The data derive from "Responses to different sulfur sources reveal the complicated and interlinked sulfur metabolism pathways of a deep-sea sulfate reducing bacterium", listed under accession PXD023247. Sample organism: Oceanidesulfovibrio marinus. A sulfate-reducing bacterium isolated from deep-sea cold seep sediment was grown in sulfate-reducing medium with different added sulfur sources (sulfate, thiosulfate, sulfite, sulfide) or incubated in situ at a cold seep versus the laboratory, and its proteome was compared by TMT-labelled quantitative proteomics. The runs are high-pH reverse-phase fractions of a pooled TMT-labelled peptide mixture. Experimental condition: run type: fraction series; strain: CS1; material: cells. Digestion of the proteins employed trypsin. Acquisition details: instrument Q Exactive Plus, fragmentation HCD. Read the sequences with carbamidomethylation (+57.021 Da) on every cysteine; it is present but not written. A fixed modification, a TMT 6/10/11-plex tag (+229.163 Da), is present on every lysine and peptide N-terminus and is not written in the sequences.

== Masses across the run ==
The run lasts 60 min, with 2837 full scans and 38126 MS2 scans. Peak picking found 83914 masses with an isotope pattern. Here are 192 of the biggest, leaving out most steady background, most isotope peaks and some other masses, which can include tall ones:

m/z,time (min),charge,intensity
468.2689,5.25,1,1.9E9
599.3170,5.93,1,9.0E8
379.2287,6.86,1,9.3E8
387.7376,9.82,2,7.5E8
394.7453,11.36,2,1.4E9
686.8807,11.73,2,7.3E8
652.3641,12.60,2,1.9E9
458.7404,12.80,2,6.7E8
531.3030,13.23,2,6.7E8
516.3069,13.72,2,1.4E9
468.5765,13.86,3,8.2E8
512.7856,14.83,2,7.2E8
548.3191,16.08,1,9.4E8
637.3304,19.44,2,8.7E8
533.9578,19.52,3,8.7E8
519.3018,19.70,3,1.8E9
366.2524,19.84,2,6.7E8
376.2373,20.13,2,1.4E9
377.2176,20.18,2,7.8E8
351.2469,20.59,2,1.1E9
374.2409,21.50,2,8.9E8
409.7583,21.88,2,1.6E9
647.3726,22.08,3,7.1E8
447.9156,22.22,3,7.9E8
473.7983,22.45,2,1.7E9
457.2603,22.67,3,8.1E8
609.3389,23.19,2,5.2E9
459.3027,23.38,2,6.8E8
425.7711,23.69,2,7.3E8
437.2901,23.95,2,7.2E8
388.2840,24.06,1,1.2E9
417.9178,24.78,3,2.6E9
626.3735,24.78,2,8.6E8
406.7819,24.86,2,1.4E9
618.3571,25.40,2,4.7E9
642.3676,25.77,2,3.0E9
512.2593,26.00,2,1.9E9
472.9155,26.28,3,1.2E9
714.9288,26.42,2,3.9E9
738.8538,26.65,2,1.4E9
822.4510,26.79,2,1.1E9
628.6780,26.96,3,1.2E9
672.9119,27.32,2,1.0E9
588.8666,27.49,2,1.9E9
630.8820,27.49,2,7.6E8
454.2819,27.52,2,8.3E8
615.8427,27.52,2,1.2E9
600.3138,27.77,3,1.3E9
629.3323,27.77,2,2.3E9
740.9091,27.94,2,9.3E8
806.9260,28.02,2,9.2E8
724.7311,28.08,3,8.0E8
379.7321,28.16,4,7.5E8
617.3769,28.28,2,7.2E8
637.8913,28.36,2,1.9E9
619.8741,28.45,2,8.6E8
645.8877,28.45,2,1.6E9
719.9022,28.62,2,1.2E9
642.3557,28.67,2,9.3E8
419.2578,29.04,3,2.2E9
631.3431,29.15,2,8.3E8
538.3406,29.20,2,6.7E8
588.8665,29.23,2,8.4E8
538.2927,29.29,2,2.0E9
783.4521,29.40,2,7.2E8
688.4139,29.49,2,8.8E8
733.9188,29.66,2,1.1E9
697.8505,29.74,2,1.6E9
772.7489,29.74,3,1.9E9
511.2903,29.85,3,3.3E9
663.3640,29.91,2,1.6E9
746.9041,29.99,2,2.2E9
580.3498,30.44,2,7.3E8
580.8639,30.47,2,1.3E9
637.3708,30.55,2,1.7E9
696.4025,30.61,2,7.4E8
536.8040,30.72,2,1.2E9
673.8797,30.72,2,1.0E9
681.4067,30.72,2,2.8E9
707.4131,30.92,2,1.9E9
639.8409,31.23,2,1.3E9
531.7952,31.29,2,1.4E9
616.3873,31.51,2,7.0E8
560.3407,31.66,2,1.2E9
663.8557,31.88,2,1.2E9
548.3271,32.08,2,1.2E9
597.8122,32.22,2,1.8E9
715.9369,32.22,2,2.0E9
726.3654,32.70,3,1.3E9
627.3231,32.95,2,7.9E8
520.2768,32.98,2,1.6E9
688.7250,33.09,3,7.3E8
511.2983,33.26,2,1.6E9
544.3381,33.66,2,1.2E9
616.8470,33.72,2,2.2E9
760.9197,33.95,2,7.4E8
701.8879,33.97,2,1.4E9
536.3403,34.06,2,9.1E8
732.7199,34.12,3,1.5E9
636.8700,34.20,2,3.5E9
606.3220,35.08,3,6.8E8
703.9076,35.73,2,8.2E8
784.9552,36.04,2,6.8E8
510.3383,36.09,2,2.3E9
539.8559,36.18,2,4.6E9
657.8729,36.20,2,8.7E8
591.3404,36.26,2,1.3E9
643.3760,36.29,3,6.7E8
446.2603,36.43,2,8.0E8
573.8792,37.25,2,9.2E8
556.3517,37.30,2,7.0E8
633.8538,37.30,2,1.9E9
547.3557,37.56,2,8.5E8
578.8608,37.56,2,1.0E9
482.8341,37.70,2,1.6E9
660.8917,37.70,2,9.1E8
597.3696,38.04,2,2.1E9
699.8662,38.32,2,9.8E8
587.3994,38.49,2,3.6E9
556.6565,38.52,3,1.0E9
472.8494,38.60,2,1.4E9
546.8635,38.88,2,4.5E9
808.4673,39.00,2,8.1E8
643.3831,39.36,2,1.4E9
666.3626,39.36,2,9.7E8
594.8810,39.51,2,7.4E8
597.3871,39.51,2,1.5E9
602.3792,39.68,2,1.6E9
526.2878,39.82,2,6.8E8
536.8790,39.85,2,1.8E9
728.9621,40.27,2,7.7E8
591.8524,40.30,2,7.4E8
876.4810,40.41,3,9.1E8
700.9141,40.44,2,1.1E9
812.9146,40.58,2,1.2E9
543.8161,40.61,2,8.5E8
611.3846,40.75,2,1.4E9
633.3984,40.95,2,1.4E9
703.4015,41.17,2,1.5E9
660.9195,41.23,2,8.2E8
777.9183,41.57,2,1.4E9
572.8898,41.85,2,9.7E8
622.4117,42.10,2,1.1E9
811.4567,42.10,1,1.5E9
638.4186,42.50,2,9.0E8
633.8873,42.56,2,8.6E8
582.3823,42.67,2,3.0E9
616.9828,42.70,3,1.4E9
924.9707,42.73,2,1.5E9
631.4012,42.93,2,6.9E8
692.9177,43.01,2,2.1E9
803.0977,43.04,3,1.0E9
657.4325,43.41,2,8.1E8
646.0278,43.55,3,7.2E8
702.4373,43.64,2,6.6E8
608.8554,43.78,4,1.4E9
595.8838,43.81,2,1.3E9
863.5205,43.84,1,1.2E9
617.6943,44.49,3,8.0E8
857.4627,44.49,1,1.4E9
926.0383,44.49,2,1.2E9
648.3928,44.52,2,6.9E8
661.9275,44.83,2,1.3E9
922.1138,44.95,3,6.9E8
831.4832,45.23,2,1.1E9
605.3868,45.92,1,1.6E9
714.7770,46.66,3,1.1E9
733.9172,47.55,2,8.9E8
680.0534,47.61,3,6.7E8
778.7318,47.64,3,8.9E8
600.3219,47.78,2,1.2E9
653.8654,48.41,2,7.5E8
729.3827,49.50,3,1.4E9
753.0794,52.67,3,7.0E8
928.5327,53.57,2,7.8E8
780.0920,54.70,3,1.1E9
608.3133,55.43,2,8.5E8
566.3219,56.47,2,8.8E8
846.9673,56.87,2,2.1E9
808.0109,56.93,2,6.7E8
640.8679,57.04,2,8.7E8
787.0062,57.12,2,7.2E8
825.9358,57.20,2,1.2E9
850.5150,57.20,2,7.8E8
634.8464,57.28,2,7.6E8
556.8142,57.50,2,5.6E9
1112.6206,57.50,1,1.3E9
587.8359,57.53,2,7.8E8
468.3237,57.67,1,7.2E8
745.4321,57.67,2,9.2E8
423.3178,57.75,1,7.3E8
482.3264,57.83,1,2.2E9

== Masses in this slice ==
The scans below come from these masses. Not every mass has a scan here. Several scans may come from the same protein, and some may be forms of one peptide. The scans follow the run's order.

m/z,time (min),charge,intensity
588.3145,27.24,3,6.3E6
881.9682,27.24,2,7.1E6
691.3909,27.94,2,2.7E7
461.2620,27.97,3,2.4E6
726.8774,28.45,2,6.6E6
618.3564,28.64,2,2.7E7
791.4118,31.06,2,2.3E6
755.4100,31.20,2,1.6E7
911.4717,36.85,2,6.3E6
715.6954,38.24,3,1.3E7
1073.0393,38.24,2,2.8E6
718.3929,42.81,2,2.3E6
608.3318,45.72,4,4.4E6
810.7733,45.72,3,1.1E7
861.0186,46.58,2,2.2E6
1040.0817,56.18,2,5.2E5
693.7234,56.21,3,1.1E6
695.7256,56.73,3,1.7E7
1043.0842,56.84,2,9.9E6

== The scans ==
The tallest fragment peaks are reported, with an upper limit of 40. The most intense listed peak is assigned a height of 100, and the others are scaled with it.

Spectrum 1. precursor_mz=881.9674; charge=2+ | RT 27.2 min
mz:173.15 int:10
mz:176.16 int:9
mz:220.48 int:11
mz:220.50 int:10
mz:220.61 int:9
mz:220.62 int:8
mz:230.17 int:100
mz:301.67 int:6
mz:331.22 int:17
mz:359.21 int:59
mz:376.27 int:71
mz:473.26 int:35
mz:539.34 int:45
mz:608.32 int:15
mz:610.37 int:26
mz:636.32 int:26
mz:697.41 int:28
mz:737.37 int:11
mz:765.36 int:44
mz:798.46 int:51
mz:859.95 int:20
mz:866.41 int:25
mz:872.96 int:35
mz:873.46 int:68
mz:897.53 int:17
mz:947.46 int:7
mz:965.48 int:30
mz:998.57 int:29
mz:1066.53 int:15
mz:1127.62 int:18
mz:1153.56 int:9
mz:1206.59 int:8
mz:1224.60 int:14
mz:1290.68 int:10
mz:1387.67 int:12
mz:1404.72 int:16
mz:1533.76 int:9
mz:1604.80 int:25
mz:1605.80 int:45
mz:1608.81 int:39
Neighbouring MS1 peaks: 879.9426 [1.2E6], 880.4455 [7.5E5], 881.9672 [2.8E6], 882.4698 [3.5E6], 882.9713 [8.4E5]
Putative peptide: ENYETVTSAYK, very high, 99%
Source protein: Tetratricopeptide repeat protein (E8L03_17435, A0ABX6NIX5)
Fragment assignments: tag ion = 230.17, a1+ = 331.22, b1+ = 359.21, y1+ = 376.27, b2+ = 473.26, y2+ = 539.34, a3+ = 608.32, y3+ = 610.37, b3+ = 636.32, y4+ = 697.41, a4+ = 737.37, b4+ = 765.36, y5+ = 798.46, b5+ = 866.41, parent-H2O++ = 872.96, parent-NH3++ = 873.46, y6+ = 897.53, b6-H2O+ = 947.46, b6+ = 965.48, y7+ = 998.57, b7+ = 1066.53, y8+ = 1127.62, b8+ = 1153.56, b9-H2O+ = 1206.59, b9+ = 1224.60, y9+ = 1290.68, b10+ = 1387.67, y10+ = 1404.72

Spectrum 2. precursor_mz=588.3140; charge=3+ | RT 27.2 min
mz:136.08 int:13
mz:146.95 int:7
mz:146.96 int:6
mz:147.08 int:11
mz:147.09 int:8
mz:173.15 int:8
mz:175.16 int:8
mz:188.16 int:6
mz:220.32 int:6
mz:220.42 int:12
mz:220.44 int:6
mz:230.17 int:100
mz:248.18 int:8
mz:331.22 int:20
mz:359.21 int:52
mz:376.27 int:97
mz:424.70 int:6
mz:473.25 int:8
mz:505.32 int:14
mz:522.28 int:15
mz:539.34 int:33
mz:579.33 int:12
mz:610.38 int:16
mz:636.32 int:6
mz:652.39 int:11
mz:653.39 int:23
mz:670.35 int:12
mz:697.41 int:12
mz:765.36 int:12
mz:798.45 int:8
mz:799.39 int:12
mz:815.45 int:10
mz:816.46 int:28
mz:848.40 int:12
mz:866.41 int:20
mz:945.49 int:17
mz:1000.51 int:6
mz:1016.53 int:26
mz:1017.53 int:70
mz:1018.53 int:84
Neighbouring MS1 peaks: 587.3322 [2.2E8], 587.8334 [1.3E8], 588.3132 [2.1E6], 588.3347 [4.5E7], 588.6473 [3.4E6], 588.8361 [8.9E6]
Same neutral mass as scan 1, in a different charge state and at about the same time. Shared peaks include scan 1's b3+, b4+, b5+, y1+, y2+, y3+, y4+ and y5+.
Putative peptide: ENYETVTSAYK, very high, 99%
Source protein: Tetratricopeptide repeat protein (E8L03_17435, A0ABX6NIX5)
Fragment assignments: Imm-Y = 136.08, tag ion = 230.17, a1+ = 331.22, b1+ = 359.21, y1+ = 376.27, b2+ = 473.25, y2+ = 539.34, y3+ = 610.38, b3+ = 636.32, y4+ = 697.41, b4+ = 765.36, y5+ = 798.45, b5-H2O+ = 848.40, b5+ = 866.41

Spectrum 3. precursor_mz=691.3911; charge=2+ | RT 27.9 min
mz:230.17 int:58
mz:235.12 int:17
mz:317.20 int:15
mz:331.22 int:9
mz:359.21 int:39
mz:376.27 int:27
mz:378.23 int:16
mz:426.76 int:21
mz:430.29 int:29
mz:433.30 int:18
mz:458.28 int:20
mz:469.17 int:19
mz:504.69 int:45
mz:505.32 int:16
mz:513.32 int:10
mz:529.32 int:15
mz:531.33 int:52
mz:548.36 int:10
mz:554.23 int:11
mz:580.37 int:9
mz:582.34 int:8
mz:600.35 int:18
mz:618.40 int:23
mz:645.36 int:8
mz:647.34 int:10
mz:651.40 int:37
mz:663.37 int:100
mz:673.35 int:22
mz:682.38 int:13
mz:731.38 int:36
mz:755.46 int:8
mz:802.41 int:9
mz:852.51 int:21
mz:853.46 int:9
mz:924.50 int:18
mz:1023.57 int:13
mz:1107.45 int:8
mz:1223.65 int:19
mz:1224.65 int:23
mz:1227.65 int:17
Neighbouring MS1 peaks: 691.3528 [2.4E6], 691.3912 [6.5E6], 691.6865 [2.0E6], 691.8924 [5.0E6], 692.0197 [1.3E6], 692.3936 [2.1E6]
Putative peptide: EVASDAFGK, very high, 99%
Source protein: Tetratricopeptide repeat protein (E8L03_17435, A0ABX6NIX5)
Fragment assignments: tag ion = 230.17, a1+ = 331.22, b1+ = 359.21, y1+ = 376.27, a2+ = 430.29, y2+ = 433.30, b2+ = 458.28, b3+ = 529.32, y3+ = 580.37, y4+ = 651.40, parent-H2O++ = 682.38, b5+ = 731.38, b6+ = 802.41, y6+ = 853.46, y7+ = 924.50, y8+ = 1023.57

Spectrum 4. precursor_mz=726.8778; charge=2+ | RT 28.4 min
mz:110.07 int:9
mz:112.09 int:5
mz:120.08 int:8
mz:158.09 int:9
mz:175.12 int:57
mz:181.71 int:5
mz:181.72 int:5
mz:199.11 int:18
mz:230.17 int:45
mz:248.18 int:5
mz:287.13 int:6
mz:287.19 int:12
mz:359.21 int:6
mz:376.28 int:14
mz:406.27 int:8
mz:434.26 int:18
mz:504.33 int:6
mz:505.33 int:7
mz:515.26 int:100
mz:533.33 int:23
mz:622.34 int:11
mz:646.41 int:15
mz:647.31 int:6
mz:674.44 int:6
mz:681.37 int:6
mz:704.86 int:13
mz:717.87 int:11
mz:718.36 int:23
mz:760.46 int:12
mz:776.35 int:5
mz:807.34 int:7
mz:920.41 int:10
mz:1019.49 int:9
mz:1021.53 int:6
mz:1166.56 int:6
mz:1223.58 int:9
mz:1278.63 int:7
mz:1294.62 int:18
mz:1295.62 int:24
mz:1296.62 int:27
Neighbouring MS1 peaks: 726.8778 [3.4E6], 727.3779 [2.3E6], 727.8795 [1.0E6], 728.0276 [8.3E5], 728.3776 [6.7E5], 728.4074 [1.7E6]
Putative peptide: GFVLNCTQER, very high, 99%
Source protein: Acetylornithine aminotransferase (argD, A0A6P1ZEB4)
Fragment assignments: Imm-R-NH3 = 112.09, Imm-F = 120.08, y1-NH3+ = 158.09, y1+ = 175.12, tag ion = 230.17, y2-NH3+ = 287.13, b1+ = 287.19, a2+ = 406.27, b2+ = 434.26, a3+ = 505.33, y4-H2O+ = 515.26, b3+ = 533.33, b4+ = 646.41, parent-H2O++ = 717.87, parent-NH3++ = 718.36, b5+ = 760.46, y6+ = 807.34, y8+ = 1019.49, b7+ = 1021.53, y9+ = 1166.56, b9+ = 1278.63

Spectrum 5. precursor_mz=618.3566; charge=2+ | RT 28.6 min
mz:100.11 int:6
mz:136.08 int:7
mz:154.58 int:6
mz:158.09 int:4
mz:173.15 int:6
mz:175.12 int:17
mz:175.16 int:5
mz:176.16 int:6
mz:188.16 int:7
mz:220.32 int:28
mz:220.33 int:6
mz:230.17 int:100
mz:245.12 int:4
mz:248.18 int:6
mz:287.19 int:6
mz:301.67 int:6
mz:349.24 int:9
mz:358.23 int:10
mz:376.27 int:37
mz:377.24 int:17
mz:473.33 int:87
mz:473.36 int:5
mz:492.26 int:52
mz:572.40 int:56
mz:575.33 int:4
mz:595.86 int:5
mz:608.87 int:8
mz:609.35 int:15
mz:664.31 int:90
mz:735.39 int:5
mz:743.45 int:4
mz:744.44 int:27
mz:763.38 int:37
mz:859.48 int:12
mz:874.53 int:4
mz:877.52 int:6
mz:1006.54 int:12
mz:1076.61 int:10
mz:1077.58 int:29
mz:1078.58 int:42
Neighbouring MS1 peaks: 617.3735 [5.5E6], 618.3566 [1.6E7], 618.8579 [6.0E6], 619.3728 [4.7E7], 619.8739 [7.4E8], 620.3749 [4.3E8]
Putative peptide: FDGDVPK, very high, 98%
Source protein: Tetratricopeptide repeat protein (E8L03_17435, A0ABX6NIX5)
Fragment assignments: tag ion = 230.17, a1+ = 349.24, y1+ = 376.27, b1+ = 377.24, y2+ = 473.33, b2+ = 492.26, y3+ = 572.40, parent-H2O++ = 609.35, b4+ = 664.31, a5+ = 735.39, y5+ = 744.44, b5+ = 763.38, y6+ = 859.48

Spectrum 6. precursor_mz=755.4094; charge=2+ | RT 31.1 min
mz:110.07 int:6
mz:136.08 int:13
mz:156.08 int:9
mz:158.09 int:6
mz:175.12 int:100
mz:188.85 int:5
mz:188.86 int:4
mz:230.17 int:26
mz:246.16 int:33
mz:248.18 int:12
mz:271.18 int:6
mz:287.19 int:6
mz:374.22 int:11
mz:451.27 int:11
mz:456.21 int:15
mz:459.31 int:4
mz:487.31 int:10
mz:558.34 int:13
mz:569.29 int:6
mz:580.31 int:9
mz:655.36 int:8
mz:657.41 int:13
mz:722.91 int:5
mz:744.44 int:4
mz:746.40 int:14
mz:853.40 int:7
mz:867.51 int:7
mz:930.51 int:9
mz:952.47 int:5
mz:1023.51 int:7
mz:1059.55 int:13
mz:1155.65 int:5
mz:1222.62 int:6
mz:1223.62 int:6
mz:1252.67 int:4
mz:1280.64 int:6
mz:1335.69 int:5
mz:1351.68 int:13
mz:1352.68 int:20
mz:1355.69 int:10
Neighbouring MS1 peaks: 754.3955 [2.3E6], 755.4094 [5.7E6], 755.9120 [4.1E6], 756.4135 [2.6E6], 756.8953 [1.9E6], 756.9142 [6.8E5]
Putative peptide: GSIAVSGEEYLR, very high, 99%
Source protein: MBL fold metallo-hydrolase (DQK91_10080, A0A6P1ZJW2)
Fragment assignments: Imm-Y = 136.08, y1-NH3+ = 158.09, y1+ = 175.12, tag ion = 230.17, y2-NH3+ = 271.18, b1+ = 287.19, b2+ = 374.22, y3+ = 451.27, a3+ = 459.31, b3+ = 487.31, b4+ = 558.34, y4+ = 580.31, b5+ = 657.41, b6+ = 744.44, parent-H2O++ = 746.40, y7+ = 853.40, b8+ = 930.51, y8+ = 952.47, y9+ = 1023.51, b9+ = 1059.55, b10+ = 1222.62, y11+ = 1223.62, b11+ = 1335.69

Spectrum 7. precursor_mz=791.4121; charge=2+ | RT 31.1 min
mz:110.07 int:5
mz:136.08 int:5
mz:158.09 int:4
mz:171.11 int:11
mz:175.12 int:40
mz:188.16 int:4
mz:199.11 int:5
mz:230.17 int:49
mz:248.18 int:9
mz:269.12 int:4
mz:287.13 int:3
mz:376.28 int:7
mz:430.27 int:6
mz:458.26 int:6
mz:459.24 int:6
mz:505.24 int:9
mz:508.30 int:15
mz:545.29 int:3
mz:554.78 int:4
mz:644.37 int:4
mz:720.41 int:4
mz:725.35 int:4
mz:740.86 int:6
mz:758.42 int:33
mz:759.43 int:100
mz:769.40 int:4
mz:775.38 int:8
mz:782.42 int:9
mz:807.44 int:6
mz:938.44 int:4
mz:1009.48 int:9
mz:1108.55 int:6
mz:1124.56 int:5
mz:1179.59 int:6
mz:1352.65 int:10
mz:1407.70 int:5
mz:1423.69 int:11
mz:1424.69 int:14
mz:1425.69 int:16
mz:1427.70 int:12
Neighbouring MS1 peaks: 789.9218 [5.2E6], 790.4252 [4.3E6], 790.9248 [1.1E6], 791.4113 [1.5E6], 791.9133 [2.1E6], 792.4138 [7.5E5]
Putative peptide: PMSTEYAVAVER, very high, 99%
Source protein: Acetylornithine aminotransferase (argD, A0A6P1ZEB4)
Fragment assignments: Imm-Y = 136.08, y1-NH3+ = 158.09, y1+ = 175.12, tag ion = 230.17, y2-NH3+ = 287.13, a2+ = 430.27, b2+ = 458.26, b3+ = 545.29, y6+ = 644.37, b5+ = 775.38, parent-H2O++ = 782.42, y7+ = 807.44, b6+ = 938.44, b7+ = 1009.48, b8+ = 1108.55, y10+ = 1124.56, b9+ = 1179.59, b11+ = 1407.70

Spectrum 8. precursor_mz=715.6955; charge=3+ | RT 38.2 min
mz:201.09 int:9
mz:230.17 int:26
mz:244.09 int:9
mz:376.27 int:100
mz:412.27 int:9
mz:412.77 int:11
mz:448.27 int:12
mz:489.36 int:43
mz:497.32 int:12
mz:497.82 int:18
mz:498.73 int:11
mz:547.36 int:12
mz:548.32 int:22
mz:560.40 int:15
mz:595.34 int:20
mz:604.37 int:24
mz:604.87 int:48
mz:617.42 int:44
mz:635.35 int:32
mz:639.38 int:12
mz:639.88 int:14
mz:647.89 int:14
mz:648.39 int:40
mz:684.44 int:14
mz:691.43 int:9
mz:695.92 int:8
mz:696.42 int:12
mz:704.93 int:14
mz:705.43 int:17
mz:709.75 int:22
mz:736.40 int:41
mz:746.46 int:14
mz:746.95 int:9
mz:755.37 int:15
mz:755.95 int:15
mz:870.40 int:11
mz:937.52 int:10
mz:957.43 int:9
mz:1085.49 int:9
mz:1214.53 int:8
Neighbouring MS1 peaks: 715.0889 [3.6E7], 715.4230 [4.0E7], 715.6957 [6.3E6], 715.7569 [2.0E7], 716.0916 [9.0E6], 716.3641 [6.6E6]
Putative peptide: AFFCN(deam)SGAEANEGAIK, very high, 99%
Source protein: Acetylornithine aminotransferase (argD, A0A6P1ZEB4)
Fragment assignments: tag ion = 230.17, y1+ = 376.27, b2+ = 448.27, y2+ = 489.36, y3+ = 560.40, b3+ = 595.34, y4+ = 617.42, y5+ = 746.46, b4+ = 755.37, b5+ = 870.40, b6+ = 957.43, b8+ = 1085.49, b9+ = 1214.53

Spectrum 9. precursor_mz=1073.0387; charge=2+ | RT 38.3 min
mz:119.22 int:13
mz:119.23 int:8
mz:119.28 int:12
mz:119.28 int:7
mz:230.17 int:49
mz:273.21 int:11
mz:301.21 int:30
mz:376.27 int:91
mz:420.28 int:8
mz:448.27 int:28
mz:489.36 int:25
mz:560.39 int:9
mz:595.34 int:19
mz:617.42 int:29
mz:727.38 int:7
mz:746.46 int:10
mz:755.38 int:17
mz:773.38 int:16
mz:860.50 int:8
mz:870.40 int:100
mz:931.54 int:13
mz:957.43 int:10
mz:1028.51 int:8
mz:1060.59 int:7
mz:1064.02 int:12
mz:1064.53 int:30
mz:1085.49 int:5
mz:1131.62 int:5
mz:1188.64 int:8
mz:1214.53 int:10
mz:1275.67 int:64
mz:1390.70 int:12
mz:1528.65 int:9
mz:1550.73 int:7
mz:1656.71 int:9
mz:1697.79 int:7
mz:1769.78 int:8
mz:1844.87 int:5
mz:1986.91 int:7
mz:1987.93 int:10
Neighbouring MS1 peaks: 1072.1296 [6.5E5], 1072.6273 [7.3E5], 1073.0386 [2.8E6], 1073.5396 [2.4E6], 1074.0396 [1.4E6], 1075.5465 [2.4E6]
Same neutral mass as scan 8, at another charge and at about the same time. Recurring here: that scan's b6+, b8+, b9+, y1+, y2+, y3+, y4+ and y5+.
Putative peptide: AFFCN(deam)SGAEANEGAIK, very high, 99%
Source protein: Acetylornithine aminotransferase (argD, A0A6P1ZEB4)
Fragment assignments: tag ion = 230.17, a1+ = 273.21, b1+ = 301.21, y1+ = 376.27, a2+ = 420.28, b2+ = 448.27, y2+ = 489.36, y3+ = 560.39, b3+ = 595.34, y4+ = 617.42, a4+ = 727.38, y5+ = 746.46, b4+ = 755.38, y6+ = 860.50, b5+ = 870.40, y7+ = 931.54, b6+ = 957.43, y8+ = 1060.59, parent-NH3++ = 1064.53, b8+ = 1085.49, y9+ = 1131.62, y10+ = 1188.64, b9+ = 1214.53, y11+ = 1275.67, y12+ = 1390.70, b12+ = 1528.65, y13+ = 1550.73, b14+ = 1656.71, y14+ = 1697.79, y15+ = 1844.87

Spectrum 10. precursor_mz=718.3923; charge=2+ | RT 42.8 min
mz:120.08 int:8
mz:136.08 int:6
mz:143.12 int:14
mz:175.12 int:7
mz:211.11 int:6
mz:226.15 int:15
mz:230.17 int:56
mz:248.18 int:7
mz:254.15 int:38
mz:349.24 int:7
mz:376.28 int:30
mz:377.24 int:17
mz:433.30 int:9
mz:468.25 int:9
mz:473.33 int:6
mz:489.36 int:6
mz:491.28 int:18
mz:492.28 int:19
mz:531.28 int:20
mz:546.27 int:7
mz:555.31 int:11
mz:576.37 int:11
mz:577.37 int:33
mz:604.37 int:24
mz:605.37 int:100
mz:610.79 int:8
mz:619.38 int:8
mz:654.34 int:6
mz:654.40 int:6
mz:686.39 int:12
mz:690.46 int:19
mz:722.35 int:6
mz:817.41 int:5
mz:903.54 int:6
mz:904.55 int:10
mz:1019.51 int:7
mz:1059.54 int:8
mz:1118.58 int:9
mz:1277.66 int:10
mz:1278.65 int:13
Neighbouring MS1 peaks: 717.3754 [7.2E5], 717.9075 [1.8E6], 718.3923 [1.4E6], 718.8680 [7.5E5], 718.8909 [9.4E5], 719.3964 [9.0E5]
Putative peptide: FNYYWGK, very high, 99%
Source protein: Tetratricopeptide repeat protein (E8L03_17435, A0ABX6NIX5)
Fragment assignments: Imm-F = 120.08, Imm-Y = 136.08, tag ion = 230.17, a1+ = 349.24, y1+ = 376.28, b1+ = 377.24, y2+ = 433.30, b2+ = 491.28, y3+ = 619.38, b3+ = 654.34, b4+ = 817.41, y6+ = 1059.54

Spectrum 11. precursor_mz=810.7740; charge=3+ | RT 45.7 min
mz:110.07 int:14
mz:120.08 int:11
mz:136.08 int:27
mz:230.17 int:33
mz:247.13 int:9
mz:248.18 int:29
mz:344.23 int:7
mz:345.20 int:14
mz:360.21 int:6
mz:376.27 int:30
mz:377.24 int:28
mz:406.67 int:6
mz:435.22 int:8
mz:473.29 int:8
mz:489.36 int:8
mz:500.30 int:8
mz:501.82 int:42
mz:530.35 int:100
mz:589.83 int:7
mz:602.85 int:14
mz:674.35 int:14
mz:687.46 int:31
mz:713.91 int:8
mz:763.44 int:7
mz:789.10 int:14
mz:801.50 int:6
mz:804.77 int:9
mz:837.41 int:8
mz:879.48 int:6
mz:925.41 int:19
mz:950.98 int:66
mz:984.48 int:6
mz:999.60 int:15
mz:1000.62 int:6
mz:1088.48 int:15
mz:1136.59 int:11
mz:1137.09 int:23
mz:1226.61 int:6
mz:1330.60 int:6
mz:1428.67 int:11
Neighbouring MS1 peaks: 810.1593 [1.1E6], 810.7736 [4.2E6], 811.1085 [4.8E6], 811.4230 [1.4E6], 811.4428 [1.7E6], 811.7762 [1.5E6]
Putative peptide: DSLEYFLESDKDPGK, very high, 99%
Source protein: Tetratricopeptide repeat protein (E8L03_17435, A0ABX6NIX5)
Fragment assignments: Imm-F = 120.08, Imm-Y = 136.08, tag ion = 230.17, b1+ = 345.20, y1+ = 376.27, int. DK = 473.29, y5++ = 501.82, y3+ = 530.35, y7++ = 602.85, b4+ = 674.35, parent-H2O+++ = 804.77, b5+ = 837.41, b12++ = 950.98, b6+ = 984.48, b8+ = 1226.61, b10+ = 1428.67

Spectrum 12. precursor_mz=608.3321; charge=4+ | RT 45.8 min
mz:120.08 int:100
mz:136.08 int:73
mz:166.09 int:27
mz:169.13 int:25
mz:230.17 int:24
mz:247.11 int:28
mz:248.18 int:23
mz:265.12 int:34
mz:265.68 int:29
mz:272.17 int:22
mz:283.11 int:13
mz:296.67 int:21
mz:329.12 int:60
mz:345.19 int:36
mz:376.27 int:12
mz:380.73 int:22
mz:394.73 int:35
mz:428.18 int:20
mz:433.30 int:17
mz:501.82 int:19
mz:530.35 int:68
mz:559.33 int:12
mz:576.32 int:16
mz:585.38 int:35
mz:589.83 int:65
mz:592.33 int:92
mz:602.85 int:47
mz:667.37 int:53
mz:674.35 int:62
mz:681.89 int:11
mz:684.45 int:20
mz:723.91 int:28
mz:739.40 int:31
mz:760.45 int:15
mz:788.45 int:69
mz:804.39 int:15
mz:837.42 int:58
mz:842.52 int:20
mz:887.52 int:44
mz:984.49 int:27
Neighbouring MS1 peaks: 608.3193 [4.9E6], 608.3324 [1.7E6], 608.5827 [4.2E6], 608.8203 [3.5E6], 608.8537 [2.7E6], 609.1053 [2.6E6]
The same neutral mass as scan 11, at another charge and at about the same time. Recurring here: scan 11's b1+, b4+, b5+, b6+, y1+, y3+, y5++ and y7++.
Putative peptide: DSLEYFLESDKDPGK, very high, 99%
Source protein: Tetratricopeptide repeat protein (E8L03_17435, A0ABX6NIX5)
Fragment assignments: Imm-F = 120.08, Imm-Y = 136.08, tag ion = 230.17, y3++ = 265.68, b1+ = 345.19, y1+ = 376.27, y2+ = 433.30, y5++ = 501.82, y3+ = 530.35, y6++ = 559.33, y7++ = 602.85, y8++ = 667.37, b4+ = 674.35, y9++ = 723.91, b5+ = 837.42, b6+ = 984.49

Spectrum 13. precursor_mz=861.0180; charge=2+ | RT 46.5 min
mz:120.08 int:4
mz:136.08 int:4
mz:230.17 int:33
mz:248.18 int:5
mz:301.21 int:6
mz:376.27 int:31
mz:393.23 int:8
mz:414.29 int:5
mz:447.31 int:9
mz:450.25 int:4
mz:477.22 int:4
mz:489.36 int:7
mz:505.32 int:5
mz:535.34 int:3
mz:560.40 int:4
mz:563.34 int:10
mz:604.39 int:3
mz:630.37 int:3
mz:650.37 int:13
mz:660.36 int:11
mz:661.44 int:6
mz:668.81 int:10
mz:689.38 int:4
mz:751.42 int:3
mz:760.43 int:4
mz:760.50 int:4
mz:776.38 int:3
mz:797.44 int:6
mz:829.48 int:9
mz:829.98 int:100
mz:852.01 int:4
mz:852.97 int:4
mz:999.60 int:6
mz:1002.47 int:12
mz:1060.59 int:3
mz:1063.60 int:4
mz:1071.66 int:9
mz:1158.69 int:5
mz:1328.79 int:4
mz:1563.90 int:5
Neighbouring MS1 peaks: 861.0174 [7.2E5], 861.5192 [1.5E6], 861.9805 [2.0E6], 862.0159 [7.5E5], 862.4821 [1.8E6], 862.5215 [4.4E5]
Putative peptide: YGLSPDVVTLAK, very high, 99%
Source protein: Acetylornithine aminotransferase (argD, A0A6P1ZEB4)
Fragment assignments: Imm-Y = 136.08, tag ion = 230.17, y1+ = 376.27, b1+ = 393.23, y2+ = 447.31, b2+ = 450.25, a3+ = 535.34, y3+ = 560.40, b3+ = 563.34, b4+ = 650.37, y4+ = 661.44, parent-H2O++ = 852.01, b8+ = 1060.59, y8+ = 1071.66, y9+ = 1158.69, y11+ = 1328.79

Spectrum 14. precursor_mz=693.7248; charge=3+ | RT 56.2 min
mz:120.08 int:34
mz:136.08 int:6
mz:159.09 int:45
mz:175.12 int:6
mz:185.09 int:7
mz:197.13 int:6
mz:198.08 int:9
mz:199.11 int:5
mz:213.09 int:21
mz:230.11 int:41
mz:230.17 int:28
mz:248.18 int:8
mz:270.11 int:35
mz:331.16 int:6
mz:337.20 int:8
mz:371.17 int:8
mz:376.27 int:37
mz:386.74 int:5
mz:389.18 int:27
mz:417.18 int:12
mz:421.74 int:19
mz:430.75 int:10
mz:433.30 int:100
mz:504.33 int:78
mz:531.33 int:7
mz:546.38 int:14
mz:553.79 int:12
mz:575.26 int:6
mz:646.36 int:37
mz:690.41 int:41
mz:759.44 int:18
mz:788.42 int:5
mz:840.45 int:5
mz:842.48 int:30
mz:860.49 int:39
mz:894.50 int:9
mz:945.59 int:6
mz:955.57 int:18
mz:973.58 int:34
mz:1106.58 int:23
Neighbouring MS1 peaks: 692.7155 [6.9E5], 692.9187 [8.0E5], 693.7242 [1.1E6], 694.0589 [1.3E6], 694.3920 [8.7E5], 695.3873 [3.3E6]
Putative peptide: TSIDITLPDGFWAGK, very high, 99%
Source protein: Tetratricopeptide repeat protein (E8L03_17435, A0ABX6NIX5)
Fragment assignments: Imm-F = 120.08, Imm-W = 159.09, int. PD-CO = 185.09, int. PD = 213.09, tag ion = 230.17, int. PDG = 270.11, y4-NH3++ = 337.20, y1+ = 376.27, int. PDGF = 417.18, y2+ = 433.30, y3+ = 504.33, b3+ = 531.33, y8++ = 553.79, b4+ = 646.36, y4+ = 690.41, b5+ = 759.44, b6-H2O+ = 842.48, b6+ = 860.49, y6+ = 894.50, a7+ = 945.59, b7-H2O+ = 955.57, b7+ = 973.58, y8+ = 1106.58

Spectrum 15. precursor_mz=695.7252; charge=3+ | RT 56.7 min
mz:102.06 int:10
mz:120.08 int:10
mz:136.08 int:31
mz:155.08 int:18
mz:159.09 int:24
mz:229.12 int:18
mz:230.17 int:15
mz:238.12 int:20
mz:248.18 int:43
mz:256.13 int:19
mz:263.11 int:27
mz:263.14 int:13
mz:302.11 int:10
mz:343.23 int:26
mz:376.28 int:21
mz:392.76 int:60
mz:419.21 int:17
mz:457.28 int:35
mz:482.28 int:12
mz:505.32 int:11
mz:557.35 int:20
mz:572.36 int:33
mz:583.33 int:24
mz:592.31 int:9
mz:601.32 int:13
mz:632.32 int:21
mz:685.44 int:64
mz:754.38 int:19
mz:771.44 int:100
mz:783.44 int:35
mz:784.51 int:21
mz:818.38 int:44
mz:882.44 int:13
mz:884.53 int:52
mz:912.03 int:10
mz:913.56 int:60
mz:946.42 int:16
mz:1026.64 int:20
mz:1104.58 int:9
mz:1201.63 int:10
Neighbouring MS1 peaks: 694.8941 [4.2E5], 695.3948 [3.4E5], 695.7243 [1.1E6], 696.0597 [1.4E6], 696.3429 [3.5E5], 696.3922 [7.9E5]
Putative peptide: TAAVLVELIQGEGGVRPM(ox), very high, 98%
Source protein: Acetylornithine aminotransferase (argD, A0A6P1ZEB4)
Fragment assignments: Imm-E = 102.06, tag ion = 230.17, y2+ = 263.11, y3+ = 419.21, b4+ = 572.36, y6+ = 632.32, b5+ = 685.44, y8-CH4SO+ = 754.38, b6+ = 784.51, y8+ = 818.38, y9-CH4SO+ = 882.44, b16++ = 912.03, b7+ = 913.56, b8+ = 1026.64

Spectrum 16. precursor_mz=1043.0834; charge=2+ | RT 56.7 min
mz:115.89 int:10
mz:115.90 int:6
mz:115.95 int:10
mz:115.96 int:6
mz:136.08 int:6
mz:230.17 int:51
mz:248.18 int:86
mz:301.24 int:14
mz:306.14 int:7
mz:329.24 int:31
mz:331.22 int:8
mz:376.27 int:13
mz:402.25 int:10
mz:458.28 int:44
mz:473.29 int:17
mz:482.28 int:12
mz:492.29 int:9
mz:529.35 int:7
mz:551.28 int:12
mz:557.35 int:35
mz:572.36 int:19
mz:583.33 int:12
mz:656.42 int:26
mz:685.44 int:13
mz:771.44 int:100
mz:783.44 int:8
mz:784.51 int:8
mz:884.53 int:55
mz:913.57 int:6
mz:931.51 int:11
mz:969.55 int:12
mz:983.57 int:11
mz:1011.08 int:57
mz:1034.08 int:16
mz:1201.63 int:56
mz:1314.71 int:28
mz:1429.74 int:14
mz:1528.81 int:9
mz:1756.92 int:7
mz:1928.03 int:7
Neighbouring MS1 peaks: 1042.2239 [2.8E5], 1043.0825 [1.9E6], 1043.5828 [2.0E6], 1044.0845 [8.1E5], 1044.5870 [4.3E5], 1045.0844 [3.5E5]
Putative peptide: TAAVLVELIQGEGGVRP(ox)M, low, 45% or TAAVLVELIQGEGGVRPM(ox), very low, 25%
Localization is not certain.
Source protein: Acetylornithine aminotransferase (argD, A0A6P1ZEB4), if the peptide is right
Fragment assignments under the best match: tag ion = 230.17, b1+ = 331.22, b2+ = 402.25, b3+ = 473.29, b4+ = 572.36, b5+ = 685.44, b6+ = 784.51, parent-H2O++ = 1034.08

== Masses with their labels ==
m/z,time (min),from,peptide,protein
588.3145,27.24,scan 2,ENYETVTSAYK,Tetratricopeptide repeat protein (A0ABX6NIX5)
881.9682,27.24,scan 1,ENYETVTSAYK,Tetratricopeptide repeat protein (A0ABX6NIX5)
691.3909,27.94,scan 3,EVASDAFGK,Tetratricopeptide repeat protein (A0ABX6NIX5)
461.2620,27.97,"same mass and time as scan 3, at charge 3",EVASDAFGK,Tetratricopeptide repeat protein (A0ABX6NIX5)
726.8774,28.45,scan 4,GFVLNCTQER,argD
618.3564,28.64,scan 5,FDGDVPK,Tetratricopeptide repeat protein (A0ABX6NIX5)
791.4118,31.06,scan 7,PMSTEYAVAVER,argD
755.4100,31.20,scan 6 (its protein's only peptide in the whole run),GSIAVSGEEYLR,MBL fold metallo-hydrolase (A0A6P1ZJW2) (rests on one peptide)
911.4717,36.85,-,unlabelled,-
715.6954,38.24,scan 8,AFFCN(deam)SGAEANEGAIK,argD
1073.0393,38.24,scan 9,AFFCN(deam)SGAEANEGAIK,argD
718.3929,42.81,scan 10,FNYYWGK,Tetratricopeptide repeat protein (A0ABX6NIX5)
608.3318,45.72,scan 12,DSLEYFLESDKDPGK,Tetratricopeptide repeat protein (A0ABX6NIX5)
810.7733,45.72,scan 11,DSLEYFLESDKDPGK,Tetratricopeptide repeat protein (A0ABX6NIX5)
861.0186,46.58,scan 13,YGLSPDVVTLAK,argD
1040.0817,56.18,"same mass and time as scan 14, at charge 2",TSIDITLPDGFWAGK,Tetratricopeptide repeat protein (A0ABX6NIX5)
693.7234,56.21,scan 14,TSIDITLPDGFWAGK,Tetratricopeptide repeat protein (A0ABX6NIX5)
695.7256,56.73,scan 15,TAAVLVELIQGEGGVRPM(ox),argD
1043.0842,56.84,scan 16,TAAVLVELIQGEGGVRP(ox)M (only a guess),"argD, if the peptide is right"

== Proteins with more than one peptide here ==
- Scans 1, 2, 3, 5, 10, 11, 12 and 14: 6 peptides of Tetratricopeptide repeat protein (E8L03_17435, A0ABX6NIX5). These scans cover residues 33-39, 50-56, 65-79, 506-516, 806-814 and 984-998 of its 1097 residues.
- Scans 4, 7, 8, 9, 13 and 15: 5 peptides of Acetylornithine aminotransferase (argD, A0A6P1ZEB4). These scans cover residues 101-116, 186-213, 243-254 and 361-370 of its 398 residues. Scan 16 may belong here too.